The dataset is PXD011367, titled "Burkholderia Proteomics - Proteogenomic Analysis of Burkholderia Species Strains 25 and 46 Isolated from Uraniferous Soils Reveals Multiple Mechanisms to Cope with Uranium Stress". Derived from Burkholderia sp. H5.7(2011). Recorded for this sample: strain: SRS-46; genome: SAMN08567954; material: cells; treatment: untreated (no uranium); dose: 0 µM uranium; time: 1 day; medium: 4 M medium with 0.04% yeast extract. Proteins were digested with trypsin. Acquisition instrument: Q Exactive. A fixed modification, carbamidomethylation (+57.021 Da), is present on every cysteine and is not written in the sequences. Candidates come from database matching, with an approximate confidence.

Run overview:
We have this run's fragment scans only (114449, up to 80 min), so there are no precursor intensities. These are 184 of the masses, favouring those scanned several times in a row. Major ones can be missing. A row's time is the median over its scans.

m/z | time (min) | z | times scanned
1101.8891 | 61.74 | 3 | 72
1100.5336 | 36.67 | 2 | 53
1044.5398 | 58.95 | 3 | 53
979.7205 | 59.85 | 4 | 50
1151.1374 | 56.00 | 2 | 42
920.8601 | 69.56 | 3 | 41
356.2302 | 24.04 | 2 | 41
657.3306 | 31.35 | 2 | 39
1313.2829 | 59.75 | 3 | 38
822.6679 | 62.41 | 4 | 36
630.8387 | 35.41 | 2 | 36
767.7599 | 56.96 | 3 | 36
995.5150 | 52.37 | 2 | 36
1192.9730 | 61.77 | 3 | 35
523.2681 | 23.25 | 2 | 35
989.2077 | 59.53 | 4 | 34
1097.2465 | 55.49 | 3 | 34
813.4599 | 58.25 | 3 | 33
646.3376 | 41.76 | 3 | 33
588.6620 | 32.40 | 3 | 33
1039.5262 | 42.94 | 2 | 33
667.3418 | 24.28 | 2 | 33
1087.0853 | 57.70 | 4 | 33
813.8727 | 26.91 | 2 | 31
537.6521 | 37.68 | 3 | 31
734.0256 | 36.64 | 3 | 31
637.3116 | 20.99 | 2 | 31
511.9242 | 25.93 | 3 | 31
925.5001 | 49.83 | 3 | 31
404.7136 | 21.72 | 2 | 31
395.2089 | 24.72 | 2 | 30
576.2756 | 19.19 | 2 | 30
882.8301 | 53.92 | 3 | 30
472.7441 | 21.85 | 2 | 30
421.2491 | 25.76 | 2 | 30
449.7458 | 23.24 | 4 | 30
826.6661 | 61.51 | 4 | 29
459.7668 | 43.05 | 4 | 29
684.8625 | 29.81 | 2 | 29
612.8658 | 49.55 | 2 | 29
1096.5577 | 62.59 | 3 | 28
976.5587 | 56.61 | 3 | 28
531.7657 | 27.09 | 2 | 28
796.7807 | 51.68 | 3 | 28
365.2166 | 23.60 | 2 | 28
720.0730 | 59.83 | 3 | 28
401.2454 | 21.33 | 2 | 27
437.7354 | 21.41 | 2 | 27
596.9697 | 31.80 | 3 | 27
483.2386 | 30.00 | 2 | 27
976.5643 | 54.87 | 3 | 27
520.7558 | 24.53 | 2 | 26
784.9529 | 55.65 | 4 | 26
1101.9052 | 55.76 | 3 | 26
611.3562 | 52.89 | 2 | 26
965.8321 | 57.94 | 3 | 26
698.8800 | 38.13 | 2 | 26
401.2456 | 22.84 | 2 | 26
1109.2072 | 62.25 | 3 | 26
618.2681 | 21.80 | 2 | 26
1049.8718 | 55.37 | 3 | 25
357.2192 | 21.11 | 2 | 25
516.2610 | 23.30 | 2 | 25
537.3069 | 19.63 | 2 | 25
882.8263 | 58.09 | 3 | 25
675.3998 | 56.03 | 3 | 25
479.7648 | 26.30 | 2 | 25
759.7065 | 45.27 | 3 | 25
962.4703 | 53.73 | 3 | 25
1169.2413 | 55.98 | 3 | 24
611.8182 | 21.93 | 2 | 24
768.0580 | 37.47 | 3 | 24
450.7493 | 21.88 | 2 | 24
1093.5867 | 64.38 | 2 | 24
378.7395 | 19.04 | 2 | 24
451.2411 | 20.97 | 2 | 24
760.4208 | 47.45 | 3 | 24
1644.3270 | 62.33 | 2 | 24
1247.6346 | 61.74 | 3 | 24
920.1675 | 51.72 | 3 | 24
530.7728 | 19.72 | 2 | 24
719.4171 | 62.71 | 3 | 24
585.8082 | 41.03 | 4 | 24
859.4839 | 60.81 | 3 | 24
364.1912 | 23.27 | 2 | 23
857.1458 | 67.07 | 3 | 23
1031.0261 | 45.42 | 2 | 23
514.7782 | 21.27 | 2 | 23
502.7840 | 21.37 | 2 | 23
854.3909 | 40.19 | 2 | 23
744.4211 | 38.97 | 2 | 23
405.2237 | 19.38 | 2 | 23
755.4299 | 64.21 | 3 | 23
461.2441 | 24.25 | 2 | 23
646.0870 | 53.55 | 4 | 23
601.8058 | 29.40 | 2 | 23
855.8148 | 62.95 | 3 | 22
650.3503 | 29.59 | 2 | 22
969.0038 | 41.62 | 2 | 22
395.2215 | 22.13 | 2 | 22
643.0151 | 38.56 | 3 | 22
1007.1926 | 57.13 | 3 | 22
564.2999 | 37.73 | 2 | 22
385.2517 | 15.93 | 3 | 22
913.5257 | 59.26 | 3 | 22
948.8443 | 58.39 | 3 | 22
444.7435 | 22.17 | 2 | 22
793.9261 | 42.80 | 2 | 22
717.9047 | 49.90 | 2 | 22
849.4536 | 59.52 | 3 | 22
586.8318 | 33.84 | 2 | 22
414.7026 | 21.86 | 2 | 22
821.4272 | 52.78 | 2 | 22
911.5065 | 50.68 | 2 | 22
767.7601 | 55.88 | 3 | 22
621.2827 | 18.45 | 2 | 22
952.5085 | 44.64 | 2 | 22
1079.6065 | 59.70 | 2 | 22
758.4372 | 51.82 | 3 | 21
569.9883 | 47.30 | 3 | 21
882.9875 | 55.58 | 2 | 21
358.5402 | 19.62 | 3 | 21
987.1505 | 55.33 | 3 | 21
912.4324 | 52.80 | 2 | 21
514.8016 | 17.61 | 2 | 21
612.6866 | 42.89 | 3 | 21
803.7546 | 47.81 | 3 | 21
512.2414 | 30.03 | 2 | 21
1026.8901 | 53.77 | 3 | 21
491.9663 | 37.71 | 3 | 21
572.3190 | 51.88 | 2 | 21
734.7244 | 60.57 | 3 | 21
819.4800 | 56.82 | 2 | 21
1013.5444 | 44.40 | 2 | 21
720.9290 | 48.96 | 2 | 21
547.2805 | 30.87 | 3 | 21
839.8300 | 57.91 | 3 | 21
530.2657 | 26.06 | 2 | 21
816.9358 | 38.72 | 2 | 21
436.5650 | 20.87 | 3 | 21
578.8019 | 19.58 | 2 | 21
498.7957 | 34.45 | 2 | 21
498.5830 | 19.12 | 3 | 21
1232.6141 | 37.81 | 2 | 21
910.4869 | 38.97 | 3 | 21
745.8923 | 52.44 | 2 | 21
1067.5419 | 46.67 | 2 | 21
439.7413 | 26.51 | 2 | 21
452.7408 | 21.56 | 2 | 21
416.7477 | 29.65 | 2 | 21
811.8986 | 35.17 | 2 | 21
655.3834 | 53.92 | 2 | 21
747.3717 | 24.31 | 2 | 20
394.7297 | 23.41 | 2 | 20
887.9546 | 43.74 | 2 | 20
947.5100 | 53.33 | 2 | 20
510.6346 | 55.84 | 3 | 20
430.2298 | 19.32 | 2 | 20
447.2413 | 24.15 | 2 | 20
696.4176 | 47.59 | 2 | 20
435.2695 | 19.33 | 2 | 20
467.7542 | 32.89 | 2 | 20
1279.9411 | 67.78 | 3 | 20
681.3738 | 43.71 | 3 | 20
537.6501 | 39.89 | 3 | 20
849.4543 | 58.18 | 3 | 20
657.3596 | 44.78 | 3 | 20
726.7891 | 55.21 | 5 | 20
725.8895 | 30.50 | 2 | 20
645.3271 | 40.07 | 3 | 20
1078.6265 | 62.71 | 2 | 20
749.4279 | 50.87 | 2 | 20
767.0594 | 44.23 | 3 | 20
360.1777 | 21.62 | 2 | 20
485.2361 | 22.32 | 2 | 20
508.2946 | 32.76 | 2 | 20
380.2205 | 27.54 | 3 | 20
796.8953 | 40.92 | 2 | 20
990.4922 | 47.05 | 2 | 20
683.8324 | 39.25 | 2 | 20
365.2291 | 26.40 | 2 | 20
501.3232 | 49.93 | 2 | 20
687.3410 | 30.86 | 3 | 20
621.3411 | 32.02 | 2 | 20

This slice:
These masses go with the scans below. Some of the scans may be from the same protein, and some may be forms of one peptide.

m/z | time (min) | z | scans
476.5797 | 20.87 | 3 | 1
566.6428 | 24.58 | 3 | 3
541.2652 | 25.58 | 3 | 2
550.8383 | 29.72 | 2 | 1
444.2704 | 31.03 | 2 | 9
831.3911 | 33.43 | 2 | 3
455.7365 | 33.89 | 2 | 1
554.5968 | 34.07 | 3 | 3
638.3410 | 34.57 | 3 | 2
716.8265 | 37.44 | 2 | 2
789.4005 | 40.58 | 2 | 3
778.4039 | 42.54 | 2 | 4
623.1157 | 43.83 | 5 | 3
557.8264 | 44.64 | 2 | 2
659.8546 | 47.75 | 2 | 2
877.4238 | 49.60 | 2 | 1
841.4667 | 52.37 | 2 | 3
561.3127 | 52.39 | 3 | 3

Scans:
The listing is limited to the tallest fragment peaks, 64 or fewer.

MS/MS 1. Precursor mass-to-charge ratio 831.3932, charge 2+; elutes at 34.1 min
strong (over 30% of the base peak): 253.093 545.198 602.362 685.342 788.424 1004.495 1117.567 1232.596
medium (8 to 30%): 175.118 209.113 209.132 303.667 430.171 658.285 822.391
Fragment matches:
m/z 175.118: y1 +R
m/z 602.362: y6
m/z 788.424: y8 +AD
m/z 1004.495: y10 +TD
m/z 1117.567: y11 +L
m/z 1232.596: y12 +D
m/z 685.342: y13^2 +H
m/z 430.171: b3 +YEH
m/z 545.198: b4 +D
m/z 658.285: b5 +L
m/z 822.391: prec-H2O^2
m/z 253.093: int(HD)
Candidate sequences:
* YEHDLTDADVGALSR [99%]

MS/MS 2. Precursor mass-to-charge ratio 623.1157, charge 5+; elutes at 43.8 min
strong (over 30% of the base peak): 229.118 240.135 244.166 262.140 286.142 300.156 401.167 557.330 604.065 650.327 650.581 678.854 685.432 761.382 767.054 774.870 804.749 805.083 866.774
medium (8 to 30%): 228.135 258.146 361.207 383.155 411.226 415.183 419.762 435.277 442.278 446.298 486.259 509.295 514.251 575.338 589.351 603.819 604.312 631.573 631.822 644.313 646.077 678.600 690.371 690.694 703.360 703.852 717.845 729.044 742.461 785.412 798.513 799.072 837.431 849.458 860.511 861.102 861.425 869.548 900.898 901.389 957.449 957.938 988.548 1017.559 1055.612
Fragment matches:
m/z 262.140: y2 +DK
m/z 361.207: y3 +V
m/z 557.330: y5 +PV
m/z 685.432: y6 +K
m/z 798.513: y7 +I
m/z 869.548: y8 +A
m/z 435.277: y8^2
m/z 785.412: y15^2
m/z 849.458: y16^2 +K
m/z 690.694: y19^3 +DEK
m/z 729.044: y20^3 +D
m/z 767.054: y21^3 +N
m/z 804.749: y22^3 +L
m/z 866.774: y24^3 +GE
m/z 286.142: b3 +GDL
m/z 401.167: b4 +D
m/z 514.251: b5 +L
m/z 383.155: b4-H2O
m/z 258.146: a3
m/z 486.259: a5
m/z 300.156: int(LGE)
m/z 411.226: int(PVVD)
m/z 415.183: int(DLGE)
m/z 805.083: y22^3 M+1
Candidate sequences:
* GDLDLGELNDDEKKAQEQ[Deamidated]AGDAIKPVVDK [45%]
* GDLDLGELNDDEKKAQ[Deamidated]EQAGDAIKPVVDK [40%]
* GDLDLGELNDDEKKAQEQAGDAIKPVVDK via the M+1 peak [5%]

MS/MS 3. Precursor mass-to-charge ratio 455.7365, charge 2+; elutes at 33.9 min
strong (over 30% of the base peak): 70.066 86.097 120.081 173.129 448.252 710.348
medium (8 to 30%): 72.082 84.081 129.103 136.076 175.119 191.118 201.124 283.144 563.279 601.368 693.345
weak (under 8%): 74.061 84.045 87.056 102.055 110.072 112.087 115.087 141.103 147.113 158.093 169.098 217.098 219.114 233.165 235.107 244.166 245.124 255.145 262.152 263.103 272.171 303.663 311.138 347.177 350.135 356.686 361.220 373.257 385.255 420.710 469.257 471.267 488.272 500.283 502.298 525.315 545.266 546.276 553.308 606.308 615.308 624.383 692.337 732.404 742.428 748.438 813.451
Fragment matches:
m/z 175.119: y1 +R
m/z 262.152: y2 +S
m/z 361.220: y3 +V
m/z 448.252: y4 +S
m/z 563.279: y5 +D
m/z 710.348: y6 +F
m/z 201.124: b2 +SL
m/z 158.093: y1-NH3
m/z 245.124: y2-NH3
m/z 545.266: y5-H2O
m/z 692.337: y6-H2O
m/z 173.129: a2
m/z 235.107: int(FD-CO)
m/z 263.103: int(FD)
m/z 350.135: int(FDS)
m/z 72.082: imm(V)
m/z 86.097: imm(L/I)
m/z 112.087: imm(R-NH3)
m/z 120.081: imm(F)
Candidate sequences:
* SLFDSVSR [99%]

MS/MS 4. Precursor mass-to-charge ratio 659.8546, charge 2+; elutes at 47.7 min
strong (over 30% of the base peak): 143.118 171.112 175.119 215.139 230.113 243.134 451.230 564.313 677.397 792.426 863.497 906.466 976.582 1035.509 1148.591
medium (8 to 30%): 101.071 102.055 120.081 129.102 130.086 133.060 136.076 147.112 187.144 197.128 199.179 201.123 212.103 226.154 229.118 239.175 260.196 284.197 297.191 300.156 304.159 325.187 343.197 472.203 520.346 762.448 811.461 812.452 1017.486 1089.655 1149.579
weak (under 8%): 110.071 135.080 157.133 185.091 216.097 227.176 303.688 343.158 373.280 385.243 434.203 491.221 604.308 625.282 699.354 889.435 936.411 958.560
Fragment matches:
m/z 175.119: y1 +R
m/z 304.159: y2 +E
m/z 451.230: y3 +F
m/z 564.313: y4 +I
m/z 677.397: y5 +I
m/z 792.426: y6 +D
m/z 906.466: y7 +N
m/z 1035.509: y8 +E
m/z 1148.591: y9 +L
m/z 171.112: b2 +GL
m/z 284.197: b3 +L
m/z 434.203: y3-NH3
m/z 889.435: y7-NH3
m/z 625.282: b6-NH3
m/z 143.118: a2
m/z 199.179: int(LL-CO)
m/z 201.123: int(DI-CO)
m/z 215.139: int(LE-CO)
m/z 227.176: int(LL)
m/z 229.118: int(DI)
m/z 243.134: int(LE)
m/z 343.158: int(NDI)
m/z 472.203: int(LEND)
m/z 102.055: imm(E)
m/z 120.081: imm(F)
Candidate sequences:
* GLLENDIIFER [99%]

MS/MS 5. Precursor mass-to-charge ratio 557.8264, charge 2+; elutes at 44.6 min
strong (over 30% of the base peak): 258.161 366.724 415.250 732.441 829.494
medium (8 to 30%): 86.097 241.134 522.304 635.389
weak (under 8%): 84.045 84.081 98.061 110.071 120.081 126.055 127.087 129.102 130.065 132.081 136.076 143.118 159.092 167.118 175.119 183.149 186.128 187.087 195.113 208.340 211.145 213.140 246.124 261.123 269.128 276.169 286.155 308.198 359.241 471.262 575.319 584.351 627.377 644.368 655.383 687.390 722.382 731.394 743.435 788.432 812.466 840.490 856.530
Fragment matches:
m/z 175.119: y1 +R
m/z 359.241: y3 +LA
m/z 522.304: y4 +Y
m/z 635.389: y5 +L
m/z 732.441: y6 +P
m/z 366.724: y6^2
m/z 829.494: y7 +P
m/z 415.250: y7^2
m/z 286.155: b2 +WV
m/z 812.466: y7-NH3
m/z 258.161: a2
m/z 167.118: int(PP-CO)
m/z 183.149: int(PL-CO)
m/z 195.113: int(PP)
m/z 211.145: int(PL)
m/z 308.198: int(PPL)
m/z 471.262: int(PPLY)
m/z 655.383: int(PPLYLA)
m/z 86.097: imm(L/I)
m/z 136.076: imm(Y)
m/z 159.092: imm(W)
Candidate sequences:
* WVPPLYLAR [99%]

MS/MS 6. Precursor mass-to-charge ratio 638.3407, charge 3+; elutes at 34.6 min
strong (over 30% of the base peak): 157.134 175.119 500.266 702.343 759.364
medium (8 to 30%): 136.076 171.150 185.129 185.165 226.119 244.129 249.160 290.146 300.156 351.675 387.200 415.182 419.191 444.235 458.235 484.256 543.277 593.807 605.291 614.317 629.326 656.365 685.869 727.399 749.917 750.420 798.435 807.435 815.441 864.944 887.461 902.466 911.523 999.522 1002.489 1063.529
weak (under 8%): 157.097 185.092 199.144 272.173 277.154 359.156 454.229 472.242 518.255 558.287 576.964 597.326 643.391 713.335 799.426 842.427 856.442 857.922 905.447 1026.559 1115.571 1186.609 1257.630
Fragment matches:
m/z 175.119: y1 +R
m/z 290.146: y2 +D
m/z 419.191: y3 +E
m/z 518.255: y4 +V
m/z 605.291: y5 +S
m/z 702.343: y6 +P
m/z 351.675: y6^2
m/z 759.364: y7 +G
m/z 887.461: y8 +K
m/z 444.235: y8^2
m/z 1002.489: y9 +N[Deamidated]
m/z 1115.571: y10 +L
m/z 558.287: y10^2
m/z 1186.609: y11 +A
m/z 593.807: y11^2
m/z 629.326: y12^2 +A
m/z 685.869: y13^2 +L
m/z 749.917: y14^2 +K
m/z 807.435: y15^2 +D
m/z 864.944: y16^2 +D
m/z 576.964: y16^3
m/z 185.129: b2 +AL
m/z 300.156: b3 +D
m/z 415.182: b4 +D
m/z 543.277: b5 +K
m/z 656.365: b6 +L
m/z 727.399: b7 +A
m/z 798.435: b8 +A
m/z 911.523: b9 +L
m/z 1026.559: b10 +N[Deamidated]
m/z 597.326: b12-H2O^2
m/z 157.134: a2
m/z 157.097: int(PS-CO)
m/z 185.092: int(PS)
m/z 244.129: int(DK)
m/z 359.156: int(DDK)
m/z 472.242: int(LDDK)
m/z 750.420: y14^2 M+1
Candidate sequences:
* ALDDKLAALN[Deamidated]KGPSVEDR [99%]

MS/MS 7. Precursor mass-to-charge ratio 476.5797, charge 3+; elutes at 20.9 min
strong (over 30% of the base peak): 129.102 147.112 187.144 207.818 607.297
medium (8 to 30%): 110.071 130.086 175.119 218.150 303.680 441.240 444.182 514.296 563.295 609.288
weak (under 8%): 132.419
Fragment matches: -
Candidate sequences: no reliable match

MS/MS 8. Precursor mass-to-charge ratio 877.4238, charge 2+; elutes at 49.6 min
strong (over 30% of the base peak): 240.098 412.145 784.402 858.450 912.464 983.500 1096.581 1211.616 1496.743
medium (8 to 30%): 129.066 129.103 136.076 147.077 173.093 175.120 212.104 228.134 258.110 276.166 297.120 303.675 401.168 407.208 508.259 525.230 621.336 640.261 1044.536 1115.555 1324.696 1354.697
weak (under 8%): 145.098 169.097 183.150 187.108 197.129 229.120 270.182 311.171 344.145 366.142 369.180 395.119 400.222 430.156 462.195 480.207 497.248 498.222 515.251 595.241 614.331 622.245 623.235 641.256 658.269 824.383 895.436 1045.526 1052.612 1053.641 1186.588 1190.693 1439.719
Fragment matches:
m/z 175.120: y1 +R
m/z 276.166: y2 +T
m/z 407.208: y3 +M
m/z 508.259: y4 +T
m/z 621.336: y5 +I
m/z 784.402: y6 +Y
m/z 912.464: y7 +Q
m/z 983.500: y8 +A
m/z 1096.581: y9 +I
m/z 1211.616: y10 +D
m/z 1324.696: y11 +L
m/z 1439.719: y12 +D
m/z 1496.743: y13 +G
m/z 258.110: b2 +EQ
m/z 430.156: b4 +GD
m/z 658.269: b6 +LD
m/z 895.436: y7-NH3
m/z 240.098: b2-H2O
m/z 297.120: b3-H2O
m/z 412.145: b4-H2O
m/z 525.230: b5-H2O
m/z 640.261: b6-H2O
m/z 824.383: b8-H2O
m/z 229.120: int(DL)
m/z 344.145: int(DLD)
m/z 401.168: int(GDLD)
m/z 136.076: imm(Y)
Candidate sequences:
* EQGDLDIAQYITMTR [99%]
Looks chimeric with: TALNPAAAWPFPTGSRP (2+, m/z 877.45): b2 173.093, b4 400.222, y6 614.331, y8 858.450, y13 1354.697

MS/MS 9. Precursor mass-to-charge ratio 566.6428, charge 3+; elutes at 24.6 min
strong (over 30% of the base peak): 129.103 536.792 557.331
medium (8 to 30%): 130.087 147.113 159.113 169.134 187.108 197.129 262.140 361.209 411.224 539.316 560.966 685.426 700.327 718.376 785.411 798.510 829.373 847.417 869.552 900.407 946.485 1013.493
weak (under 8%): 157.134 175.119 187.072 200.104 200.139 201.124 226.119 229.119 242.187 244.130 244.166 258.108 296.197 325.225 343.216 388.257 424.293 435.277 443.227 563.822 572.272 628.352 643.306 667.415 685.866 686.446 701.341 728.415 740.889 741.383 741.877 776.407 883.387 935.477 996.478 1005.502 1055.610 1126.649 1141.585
Fragment matches:
m/z 147.113: y1 +K
m/z 262.140: y2 +D
m/z 361.209: y3 +V
m/z 557.331: y5 +PV
m/z 685.426: y6 +K
m/z 343.216: y6^2
m/z 798.510: y7 +I
m/z 869.552: y8 +A
m/z 435.277: y8^2
m/z 685.866: y13^2
m/z 785.411: y15^2 +AQ
m/z 200.139: b2 +KA
m/z 829.373: b8
m/z 900.407: b9 +A
m/z 1013.493: b10 +I
m/z 1141.585: b11 +K
m/z 776.407: b15^2
m/z 129.103: y1-H2O
m/z 130.087: y1-NH3
m/z 244.130: y2-H2O
m/z 539.316: y5-H2O
m/z 667.415: y6-H2O
m/z 740.889: y14-H2O^2
m/z 741.383: y14-NH3^2
m/z 883.387: b9-NH3
m/z 560.966: prec-NH3^3
m/z 169.134: int(PV-CO)
m/z 187.072: int(DA)
m/z 197.129: int(PV)
m/z 200.104: int(AQ)
m/z 242.187: int(IK)
m/z 258.108: int(QE)
m/z 296.197: int(PVV)
m/z 325.225: int(KPV)
m/z 411.224: int(PVVD)
m/z 424.293: int(KPVV)
Candidate sequences:
* KAQEQ[Deamidated]AGDAIKPVVDK [85%]
* KAQ[Deamidated]EQAGDAIKPVVDK [5%]
The doubt is over which residue is modified.

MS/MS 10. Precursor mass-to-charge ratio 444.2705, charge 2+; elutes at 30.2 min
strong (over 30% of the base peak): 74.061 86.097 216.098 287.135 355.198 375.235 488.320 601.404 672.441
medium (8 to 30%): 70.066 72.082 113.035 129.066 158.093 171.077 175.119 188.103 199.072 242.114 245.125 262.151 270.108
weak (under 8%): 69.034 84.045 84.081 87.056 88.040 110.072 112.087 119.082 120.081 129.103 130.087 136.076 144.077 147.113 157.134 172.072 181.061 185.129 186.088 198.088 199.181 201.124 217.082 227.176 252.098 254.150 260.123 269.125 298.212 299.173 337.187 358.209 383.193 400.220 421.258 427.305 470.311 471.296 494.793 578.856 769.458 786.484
Fragment matches:
m/z 175.119: y1 +R
m/z 262.151: y2 +S
m/z 375.235: y3 +L
m/z 488.320: y4 +L
m/z 601.404: y5 +L
m/z 672.441: y6 +A
m/z 786.484: y7 +N
m/z 216.098: b2 +TN
m/z 287.135: b3 +A
m/z 400.220: b4 +L
m/z 158.093: y1-NH3
m/z 245.125: y2-NH3
m/z 358.209: y3-NH3
m/z 470.311: y4-H2O
m/z 471.296: y4-NH3
m/z 769.458: y7-NH3
m/z 198.088: b2-H2O
m/z 199.072: b2-NH3
m/z 269.125: b3-H2O
m/z 270.108: b3-NH3
m/z 383.193: b4-NH3
m/z 74.061: a1
m/z 188.103: a2
m/z 157.134: int(AL-CO)
m/z 185.129: int(AL)
m/z 186.088: int(NA)
m/z 199.181: int(LL-CO)
m/z 201.124: int(LS)
m/z 227.176: int(LL)
m/z 298.212: int(ALL)
m/z 299.173: int(NAL)
m/z 86.097: imm(L/I)
m/z 87.056: imm(N)
m/z 112.087: imm(R-NH3)
Candidate sequences:
* TNALLLSR [99%]

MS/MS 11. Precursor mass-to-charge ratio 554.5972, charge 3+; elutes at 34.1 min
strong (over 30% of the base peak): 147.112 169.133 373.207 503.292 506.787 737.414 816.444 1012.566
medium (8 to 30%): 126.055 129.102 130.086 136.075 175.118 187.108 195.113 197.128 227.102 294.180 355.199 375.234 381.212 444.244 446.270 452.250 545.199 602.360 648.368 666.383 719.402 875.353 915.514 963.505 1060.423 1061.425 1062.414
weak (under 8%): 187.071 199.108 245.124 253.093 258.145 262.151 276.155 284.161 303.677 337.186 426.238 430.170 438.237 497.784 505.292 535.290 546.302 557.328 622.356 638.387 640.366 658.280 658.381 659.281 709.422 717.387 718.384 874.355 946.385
Same neutral mass as scan 1, in a different charge state and at about the same time. Recurring here: that scan's b3, b4, b5, y1 and y6.
Fragment matches:
m/z 175.118: y1 +R
m/z 262.151: y2 +S
m/z 375.234: y3 +L
m/z 446.270: y4 +A
m/z 503.292: y5 +G
m/z 602.360: y6 +V
m/z 717.387: y7 +D
m/z 430.170: b3 +YEH
m/z 545.199: b4 +D
m/z 658.280: b5 +L
m/z 874.355: b7 +TD
m/z 1060.423: b9 +AD
m/z 245.124: y2-NH3
m/z 136.075: imm(Y)
Candidate sequences:
* YEHDLTDADVGALSR [99%]

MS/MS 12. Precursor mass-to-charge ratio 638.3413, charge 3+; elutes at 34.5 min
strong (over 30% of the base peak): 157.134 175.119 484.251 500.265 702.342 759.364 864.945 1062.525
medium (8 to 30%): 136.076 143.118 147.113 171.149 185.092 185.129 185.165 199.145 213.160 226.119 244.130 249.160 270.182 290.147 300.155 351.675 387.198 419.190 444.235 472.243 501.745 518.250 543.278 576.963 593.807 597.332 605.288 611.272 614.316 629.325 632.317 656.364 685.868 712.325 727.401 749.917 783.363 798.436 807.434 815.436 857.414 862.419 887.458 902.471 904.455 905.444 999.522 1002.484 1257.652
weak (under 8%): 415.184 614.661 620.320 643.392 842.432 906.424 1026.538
The same precursor as scan 6 and at about the same time. Recurring here: that scan's y9, y11^2, y12^2, y13^2, y14^2, y15^2, y16^2 and y16^3.
Fragment matches:
m/z 175.119: y1 +R
m/z 290.147: y2 +D
m/z 419.190: y3 +E
m/z 605.288: y5 +SV
m/z 702.342: y6 +P
m/z 351.675: y6^2
m/z 759.364: y7 +G
m/z 887.458: y8 +K
m/z 444.235: y8^2
m/z 1002.484: y9 +N[Deamidated]
m/z 501.745: y9^2
m/z 593.807: y11^2 +AL
m/z 1257.652: y12 +A
m/z 629.325: y12^2
m/z 685.868: y13^2 +L
m/z 749.917: y14^2 +K
m/z 807.434: y15^2 +D
m/z 864.945: y16^2 +D
m/z 576.963: y16^3
m/z 614.661: y17^3 +L
m/z 185.129: b2 +AL
m/z 300.155: b3 +D
m/z 415.184: b4 +D
m/z 543.278: b5 +K
m/z 656.364: b6 +L
m/z 727.401: b7 +A
m/z 798.436: b8 +A
m/z 1026.538: b10 +LN[Deamidated]
m/z 620.320: y12-H2O^2
m/z 597.332: b12-H2O^2
m/z 157.134: a2
m/z 185.092: int(PS)
m/z 244.130: int(DK)
m/z 472.243: int(LDDK)
Candidate sequences:
* ALDDKLAALN[Deamidated]KGPSVEDR [99%]

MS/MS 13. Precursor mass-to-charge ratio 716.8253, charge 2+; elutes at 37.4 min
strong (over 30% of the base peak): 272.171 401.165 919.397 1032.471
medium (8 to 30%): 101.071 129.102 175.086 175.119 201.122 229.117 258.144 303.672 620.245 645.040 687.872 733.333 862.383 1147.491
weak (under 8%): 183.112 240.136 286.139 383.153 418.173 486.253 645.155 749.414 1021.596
Fragment matches:
m/z 620.245: y5
m/z 733.333: y6 +L
m/z 862.383: y7 +E
m/z 919.397: y8 +G
m/z 1032.471: y9 +L
m/z 1147.491: y10 +D
m/z 286.139: b3 +GDL
m/z 401.165: b4 +D
m/z 129.102: y1-H2O
m/z 383.153: b4-H2O
m/z 258.144: a3
m/z 201.122: int(DL-CO)
m/z 229.117: int(DL)
Candidate sequences:
* GDLDLGELNDDEK [99%]

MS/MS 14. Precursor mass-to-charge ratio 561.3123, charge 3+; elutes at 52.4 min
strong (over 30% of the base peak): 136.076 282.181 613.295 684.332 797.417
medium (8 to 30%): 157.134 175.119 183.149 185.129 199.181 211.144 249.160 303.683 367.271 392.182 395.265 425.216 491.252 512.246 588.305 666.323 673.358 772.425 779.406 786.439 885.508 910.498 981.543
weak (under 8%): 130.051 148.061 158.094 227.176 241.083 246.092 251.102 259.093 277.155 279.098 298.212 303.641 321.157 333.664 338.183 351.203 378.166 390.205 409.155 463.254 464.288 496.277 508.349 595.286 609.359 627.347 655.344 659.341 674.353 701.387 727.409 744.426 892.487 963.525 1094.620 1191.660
Fragment matches:
m/z 175.119: y1 +R
m/z 338.183: y2 +Y
m/z 425.216: y3 +S
m/z 512.246: y4 +S
m/z 613.295: y5 +T
m/z 684.332: y6 +A
m/z 797.417: y7 +L
m/z 910.498: y8 +I
m/z 981.543: y9 +A
m/z 1094.620: y10 +L
m/z 277.155: b2 +IY
m/z 392.182: b3 +D
m/z 491.252: b4 +V
m/z 588.305: b5 +P
m/z 701.387: b6 +L
m/z 772.425: b7 +A
m/z 885.508: b8 +I
m/z 158.094: y1-NH3
m/z 321.157: y2-NH3
m/z 595.286: y5-H2O
m/z 666.323: y6-H2O
m/z 333.664: y6-H2O^2
m/z 779.406: y7-H2O
m/z 390.205: y7-H2O^2
m/z 892.487: y8-H2O
m/z 963.525: y9-H2O
m/z 249.160: a2
m/z 463.254: a4
m/z 744.426: a7
m/z 157.134: int(LA-CO)
m/z 183.149: int(PL-CO)
m/z 185.129: int(LA)
m/z 199.181: int(IL-CO)
m/z 211.144: int(PL)
m/z 227.176: int(IL)
m/z 251.102: int(SY)
m/z 279.098: int(YD)
m/z 282.181: int(PLA)
m/z 298.212: int(LAI)
m/z 378.166: int(YDV)
m/z 395.265: int(PLAI)
m/z 508.349: int(PLAIL)
m/z 136.076: imm(Y)
Candidate sequences:
* IYDVPLAILATSSYR [99%]

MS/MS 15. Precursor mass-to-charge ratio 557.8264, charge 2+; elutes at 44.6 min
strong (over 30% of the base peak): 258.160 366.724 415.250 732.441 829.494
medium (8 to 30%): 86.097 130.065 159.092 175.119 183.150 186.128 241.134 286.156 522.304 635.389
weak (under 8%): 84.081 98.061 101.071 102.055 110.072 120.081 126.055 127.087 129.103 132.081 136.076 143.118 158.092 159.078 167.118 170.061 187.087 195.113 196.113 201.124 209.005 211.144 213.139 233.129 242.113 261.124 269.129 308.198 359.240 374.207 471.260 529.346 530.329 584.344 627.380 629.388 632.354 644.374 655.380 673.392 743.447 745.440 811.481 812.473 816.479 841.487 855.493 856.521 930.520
Same precursor as scan 5 and at about the same time. Shared peaks include scan 5's y1, y3, y4, y5, y6, y6^2, y7 and y7^2.
Fragment matches:
m/z 175.119: y1 +R
m/z 359.240: y3 +LA
m/z 522.304: y4 +Y
m/z 635.389: y5 +L
m/z 732.441: y6 +P
m/z 366.724: y6^2
m/z 829.494: y7 +P
m/z 415.250: y7^2
m/z 286.156: b2 +WV
m/z 158.092: y1-NH3
m/z 812.473: y7-NH3
m/z 258.160: a2
m/z 167.118: int(PP-CO)
m/z 183.150: int(PL-CO)
m/z 195.113: int(PP)
m/z 211.144: int(PL)
m/z 308.198: int(PPL)
m/z 374.207: int(PLY)
m/z 471.260: int(PPLY)
m/z 584.344: int(PPLYL)
m/z 655.380: int(PPLYLA)
m/z 86.097: imm(L/I)
m/z 136.076: imm(Y)
m/z 159.092: imm(W)
Candidate sequences:
* WVPPLYLAR [99%]

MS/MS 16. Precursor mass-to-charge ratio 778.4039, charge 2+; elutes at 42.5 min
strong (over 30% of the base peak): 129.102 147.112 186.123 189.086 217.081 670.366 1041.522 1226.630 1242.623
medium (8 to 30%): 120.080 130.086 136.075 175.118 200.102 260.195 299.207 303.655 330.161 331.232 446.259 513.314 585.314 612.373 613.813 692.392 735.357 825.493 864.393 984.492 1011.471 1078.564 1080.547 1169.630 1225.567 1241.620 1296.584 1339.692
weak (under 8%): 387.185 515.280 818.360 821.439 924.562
Fragment matches: -
Candidate sequences: unknown

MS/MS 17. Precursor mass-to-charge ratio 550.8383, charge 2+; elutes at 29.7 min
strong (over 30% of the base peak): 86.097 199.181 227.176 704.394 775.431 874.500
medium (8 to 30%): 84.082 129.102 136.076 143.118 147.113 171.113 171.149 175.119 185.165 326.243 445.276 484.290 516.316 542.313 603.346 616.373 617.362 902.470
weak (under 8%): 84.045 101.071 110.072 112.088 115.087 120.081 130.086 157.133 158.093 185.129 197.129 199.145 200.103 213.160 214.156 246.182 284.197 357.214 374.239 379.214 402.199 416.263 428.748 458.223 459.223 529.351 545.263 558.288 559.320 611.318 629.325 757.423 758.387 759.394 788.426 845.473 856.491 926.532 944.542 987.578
Fragment matches:
m/z 147.113: y1 +K
m/z 246.182: y2 +V
m/z 374.239: y3 +Q
m/z 445.276: y4 +A
m/z 516.316: y5 +A
m/z 603.346: y6 +S
m/z 704.394: y7 +T
m/z 775.431: y8 +A
m/z 874.500: y9 +V
m/z 987.578: y10 +L
m/z 227.176: b2 +LL
m/z 326.243: b3 +V
m/z 129.102: y1-H2O
m/z 130.086: y1-NH3
m/z 357.214: y3-NH3
m/z 757.423: y8-H2O
m/z 379.214: y8-H2O^2
m/z 856.491: y9-H2O
m/z 428.748: y9-H2O^2
m/z 199.181: a2
m/z 143.118: int(VA-CO)
m/z 171.113: int(VA)
m/z 185.165: int(LV-CO)
m/z 200.103: int(AQ)
m/z 213.160: int(LV)
m/z 284.197: int(LVA)
m/z 84.045: imm(Q-NH3)
m/z 84.082: imm(K-NH3)
m/z 86.097: imm(L/I)
m/z 101.071: imm(Q)
Candidate sequences:
* LLVATSAAQVK [99%]

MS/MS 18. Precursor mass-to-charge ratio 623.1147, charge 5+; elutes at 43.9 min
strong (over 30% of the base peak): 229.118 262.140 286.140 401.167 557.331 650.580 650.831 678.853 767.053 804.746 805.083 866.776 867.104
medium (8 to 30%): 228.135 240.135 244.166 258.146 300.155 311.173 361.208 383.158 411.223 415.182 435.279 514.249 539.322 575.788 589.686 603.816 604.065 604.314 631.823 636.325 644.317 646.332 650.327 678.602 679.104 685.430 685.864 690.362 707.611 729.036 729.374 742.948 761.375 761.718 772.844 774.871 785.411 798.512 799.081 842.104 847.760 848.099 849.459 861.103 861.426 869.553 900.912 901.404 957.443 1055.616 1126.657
Against scan 9, the neutral mass is about 1413.63 Da heavier. Shared peaks include that scan's y3, y5, y6, y7, y8, y8^2, y13^2 and y15^2.
Fragment matches:
m/z 262.140: y2 +DK
m/z 361.208: y3 +V
m/z 557.331: y5 +PV
m/z 685.430: y6 +K
m/z 798.512: y7 +I
m/z 869.553: y8 +A
m/z 435.279: y8^2
m/z 685.864: y13^2
m/z 785.411: y15^2 +AQ
m/z 849.459: y16^2 +K
m/z 729.036: y20^3
m/z 767.053: y21^3 +N
m/z 804.746: y22^3 +L
m/z 847.760: y23^3 +E
m/z 866.776: y24^3 +G
m/z 286.140: b3 +GDL
m/z 401.167: b4 +D
m/z 514.249: b5 +L
m/z 539.322: y5-H2O
m/z 383.158: b4-H2O
m/z 258.146: a3
m/z 300.155: int(LGE)
m/z 411.223: int(PVVD)
m/z 415.182: int(DLGE)
m/z 729.374: y20^3 M+1
m/z 805.083: y22^3 M+1
m/z 848.099: y23^3 M+1
m/z 867.104: y24^3 M+1
Candidate sequences:
* GDLDLGELNDDEKKAQEQ[Deamidated]AGDAIKPVVDK [75%]
* GDLDLGELNDDEKKAQ[Deamidated]EQAGDAIKPVVDK [15%]
The doubt is over which residue is modified.

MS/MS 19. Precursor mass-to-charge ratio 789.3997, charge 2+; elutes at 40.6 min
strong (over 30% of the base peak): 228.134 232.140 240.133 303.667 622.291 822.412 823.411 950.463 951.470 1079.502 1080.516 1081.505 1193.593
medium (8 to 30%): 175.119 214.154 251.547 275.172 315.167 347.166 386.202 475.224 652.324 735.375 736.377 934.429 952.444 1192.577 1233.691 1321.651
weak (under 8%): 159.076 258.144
Fragment matches: -
Candidate sequences: no peptide assigned

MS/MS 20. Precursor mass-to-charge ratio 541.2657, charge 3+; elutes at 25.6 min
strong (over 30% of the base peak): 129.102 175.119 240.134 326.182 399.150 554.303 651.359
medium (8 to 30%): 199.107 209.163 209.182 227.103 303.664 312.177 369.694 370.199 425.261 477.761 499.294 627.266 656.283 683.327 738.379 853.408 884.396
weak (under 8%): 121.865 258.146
Fragment matches: -
Candidate sequences: no confident match

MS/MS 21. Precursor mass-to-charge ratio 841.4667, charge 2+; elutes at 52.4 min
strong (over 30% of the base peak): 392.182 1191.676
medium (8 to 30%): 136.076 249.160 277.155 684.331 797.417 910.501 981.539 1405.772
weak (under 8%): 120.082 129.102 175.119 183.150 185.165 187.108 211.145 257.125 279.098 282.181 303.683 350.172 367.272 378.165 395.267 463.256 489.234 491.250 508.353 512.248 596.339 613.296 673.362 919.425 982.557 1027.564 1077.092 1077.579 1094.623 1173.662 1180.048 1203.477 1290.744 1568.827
Same neutral mass as scan 14, in a different charge state and at about the same time. Shared peaks include scan 14's y1, y4, y5, y6, y7, y8, y9 and y10.
Fragment matches:
m/z 175.119: y1 +R
m/z 512.248: y4 +SSY
m/z 613.296: y5 +T
m/z 684.331: y6 +A
m/z 797.417: y7 +L
m/z 910.501: y8 +I
m/z 981.539: y9 +A
m/z 1094.623: y10 +L
m/z 1191.676: y11 +P
m/z 596.339: y11^2
m/z 1290.744: y12 +V
m/z 1405.772: y13 +D
m/z 1568.827: y14 +Y
m/z 277.155: b2 +IY
m/z 392.182: b3 +D
m/z 491.250: b4 +V
m/z 1173.662: y11-H2O
m/z 249.160: a2
m/z 463.256: a4
m/z 183.150: int(PL-CO)
m/z 211.145: int(PL)
m/z 279.098: int(YD)
m/z 282.181: int(PLA)
m/z 378.165: int(YDV)
m/z 395.267: int(PLAI)
m/z 508.353: int(PLAIL)
m/z 136.076: imm(Y)
Candidate sequences:
* IYDVPLAILATSSYR [99%]

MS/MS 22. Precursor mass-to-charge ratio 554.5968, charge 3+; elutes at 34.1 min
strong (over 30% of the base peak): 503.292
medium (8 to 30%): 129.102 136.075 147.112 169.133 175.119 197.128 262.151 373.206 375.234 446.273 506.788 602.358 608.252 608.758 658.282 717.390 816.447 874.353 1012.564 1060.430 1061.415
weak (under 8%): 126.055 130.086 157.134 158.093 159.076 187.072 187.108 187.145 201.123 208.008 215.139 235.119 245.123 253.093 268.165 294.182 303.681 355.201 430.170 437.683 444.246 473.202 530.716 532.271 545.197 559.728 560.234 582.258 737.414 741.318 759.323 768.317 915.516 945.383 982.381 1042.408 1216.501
The same precursor as scan 11 and at about the same time. Shared peaks include scan 11's b9, y1, y2, y3, y4, y5, y6 and y7.
Fragment matches:
m/z 175.119: y1 +R
m/z 262.151: y2 +S
m/z 375.234: y3 +L
m/z 446.273: y4 +A
m/z 503.292: y5 +G
m/z 602.358: y6 +V
m/z 717.390: y7 +D
m/z 430.170: b3 +YEH
m/z 545.197: b4 +D
m/z 658.282: b5 +L
m/z 759.323: b6 +T
m/z 874.353: b7 +D
m/z 437.683: b7^2
m/z 945.383: b8 +A
m/z 473.202: b8^2
m/z 1060.430: b9 +D
m/z 530.716: b9^2
m/z 1216.501: b11 +VG
m/z 608.758: b11^2
m/z 158.093: y1-NH3
m/z 245.123: y2-NH3
m/z 741.318: b6-H2O
m/z 1042.408: b9-H2O
m/z 159.076: int(DA-CO)
m/z 187.072: int(DA)
m/z 187.145: int(LT-CO)
m/z 197.128: int(LT-H2O)
m/z 201.123: int(LS)
m/z 215.139: int(LT)
m/z 253.093: int(HD)
m/z 136.075: imm(Y)
Candidate sequences:
* YEHDLTDADVGALSR [99%]

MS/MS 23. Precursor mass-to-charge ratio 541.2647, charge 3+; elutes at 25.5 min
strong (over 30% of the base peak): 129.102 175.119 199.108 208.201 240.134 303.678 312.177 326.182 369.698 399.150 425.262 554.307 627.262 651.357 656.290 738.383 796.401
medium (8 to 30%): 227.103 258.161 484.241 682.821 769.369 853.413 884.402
Fragment matches: -
Candidate sequences: unknown

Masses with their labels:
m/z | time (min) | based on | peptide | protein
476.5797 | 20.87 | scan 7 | unassigned | -
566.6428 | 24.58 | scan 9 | KAQEQ[Deamidated]AGDAIKPVVDK (site uncertain) | htpG
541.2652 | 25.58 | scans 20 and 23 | unassigned | -
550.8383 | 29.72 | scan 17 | LLVATSAAQVK | NAD(P)/FAD-dependent oxidoreductase (A0AAX2RDI6)
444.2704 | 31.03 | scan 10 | TNALLLSR | htpG
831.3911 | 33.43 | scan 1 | YEHDLTDADVGALSR | FAD assembly factor SdhE (A0A0J5WAG9)
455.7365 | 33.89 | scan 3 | SLFDSVSR | PspA/IM30 family protein (A0A0J5WN21)
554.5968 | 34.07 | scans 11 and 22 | YEHDLTDADVGALSR | FAD assembly factor SdhE (A0A0J5WAG9)
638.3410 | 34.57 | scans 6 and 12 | ALDDKLAALN[Deamidated]KGPSVEDR | PspA/IM30 family protein (A0A0J5WN21)
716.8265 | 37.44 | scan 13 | GDLDLGELNDDEK | htpG
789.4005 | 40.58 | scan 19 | unassigned | -
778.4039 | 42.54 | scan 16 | unassigned | -
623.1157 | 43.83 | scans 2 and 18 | GDLDLGELNDDEKKAQEQ[Deamidated]AGDAIKPVVDK (site uncertain) | htpG
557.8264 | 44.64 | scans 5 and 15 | WVPPLYLAR | NAD(P)/FAD-dependent oxidoreductase (A0AAX2RDI6)
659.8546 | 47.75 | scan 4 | GLLENDIIFER | FAD assembly factor SdhE (A0A0J5WAG9)
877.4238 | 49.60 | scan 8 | EQGDLDIAQYITMTR | Nicotinate phosphoribosyltransferase (A0A0J5ZSJ8)
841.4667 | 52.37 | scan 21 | IYDVPLAILATSSYR | Nicotinate phosphoribosyltransferase (A0A0J5ZSJ8)
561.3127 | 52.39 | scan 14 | IYDVPLAILATSSYR | Nicotinate phosphoribosyltransferase (A0A0J5ZSJ8)

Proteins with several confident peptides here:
- Scans 1, 4, 11 and 22: 2 peptides of FAD assembly factor SdhE (C5615_28550, A0A0J5WAG9, Burkholderia cepacia). These scans cover residues 23-33 and 38-52 of its 90 residues.
- Scans 2, 9, 10, 13 and 18: 4 peptides of Chaperone protein HtpG (htpG, A0AAW3MNB6, Burkholderia ubonensis). These scans cover residues 493-521 and 623-630 of its 632 residues.
- Scans 3, 6 and 12: 2 peptides of PspA/IM30 family protein (VL15_22170, A0A0J5WN21, Burkholderia cepacia). These scans cover residues 2-9 and 196-213 of its 226 residues.
- Scans 5, 15 and 17: 2 peptides of NAD(P)/FAD-dependent oxidoreductase (E3D37_37410, A0AAX2RDI6, Burkholderia cepacia). These scans cover residues 90-100 and 222-230 of its 369 residues.
- Scans 8, 14 and 21: 2 peptides of Nicotinate phosphoribosyltransferase (VL15_16760, A0A0J5ZSJ8, Burkholderia cepacia). These scans cover residues 68-82 and 88-102 of its 198 residues.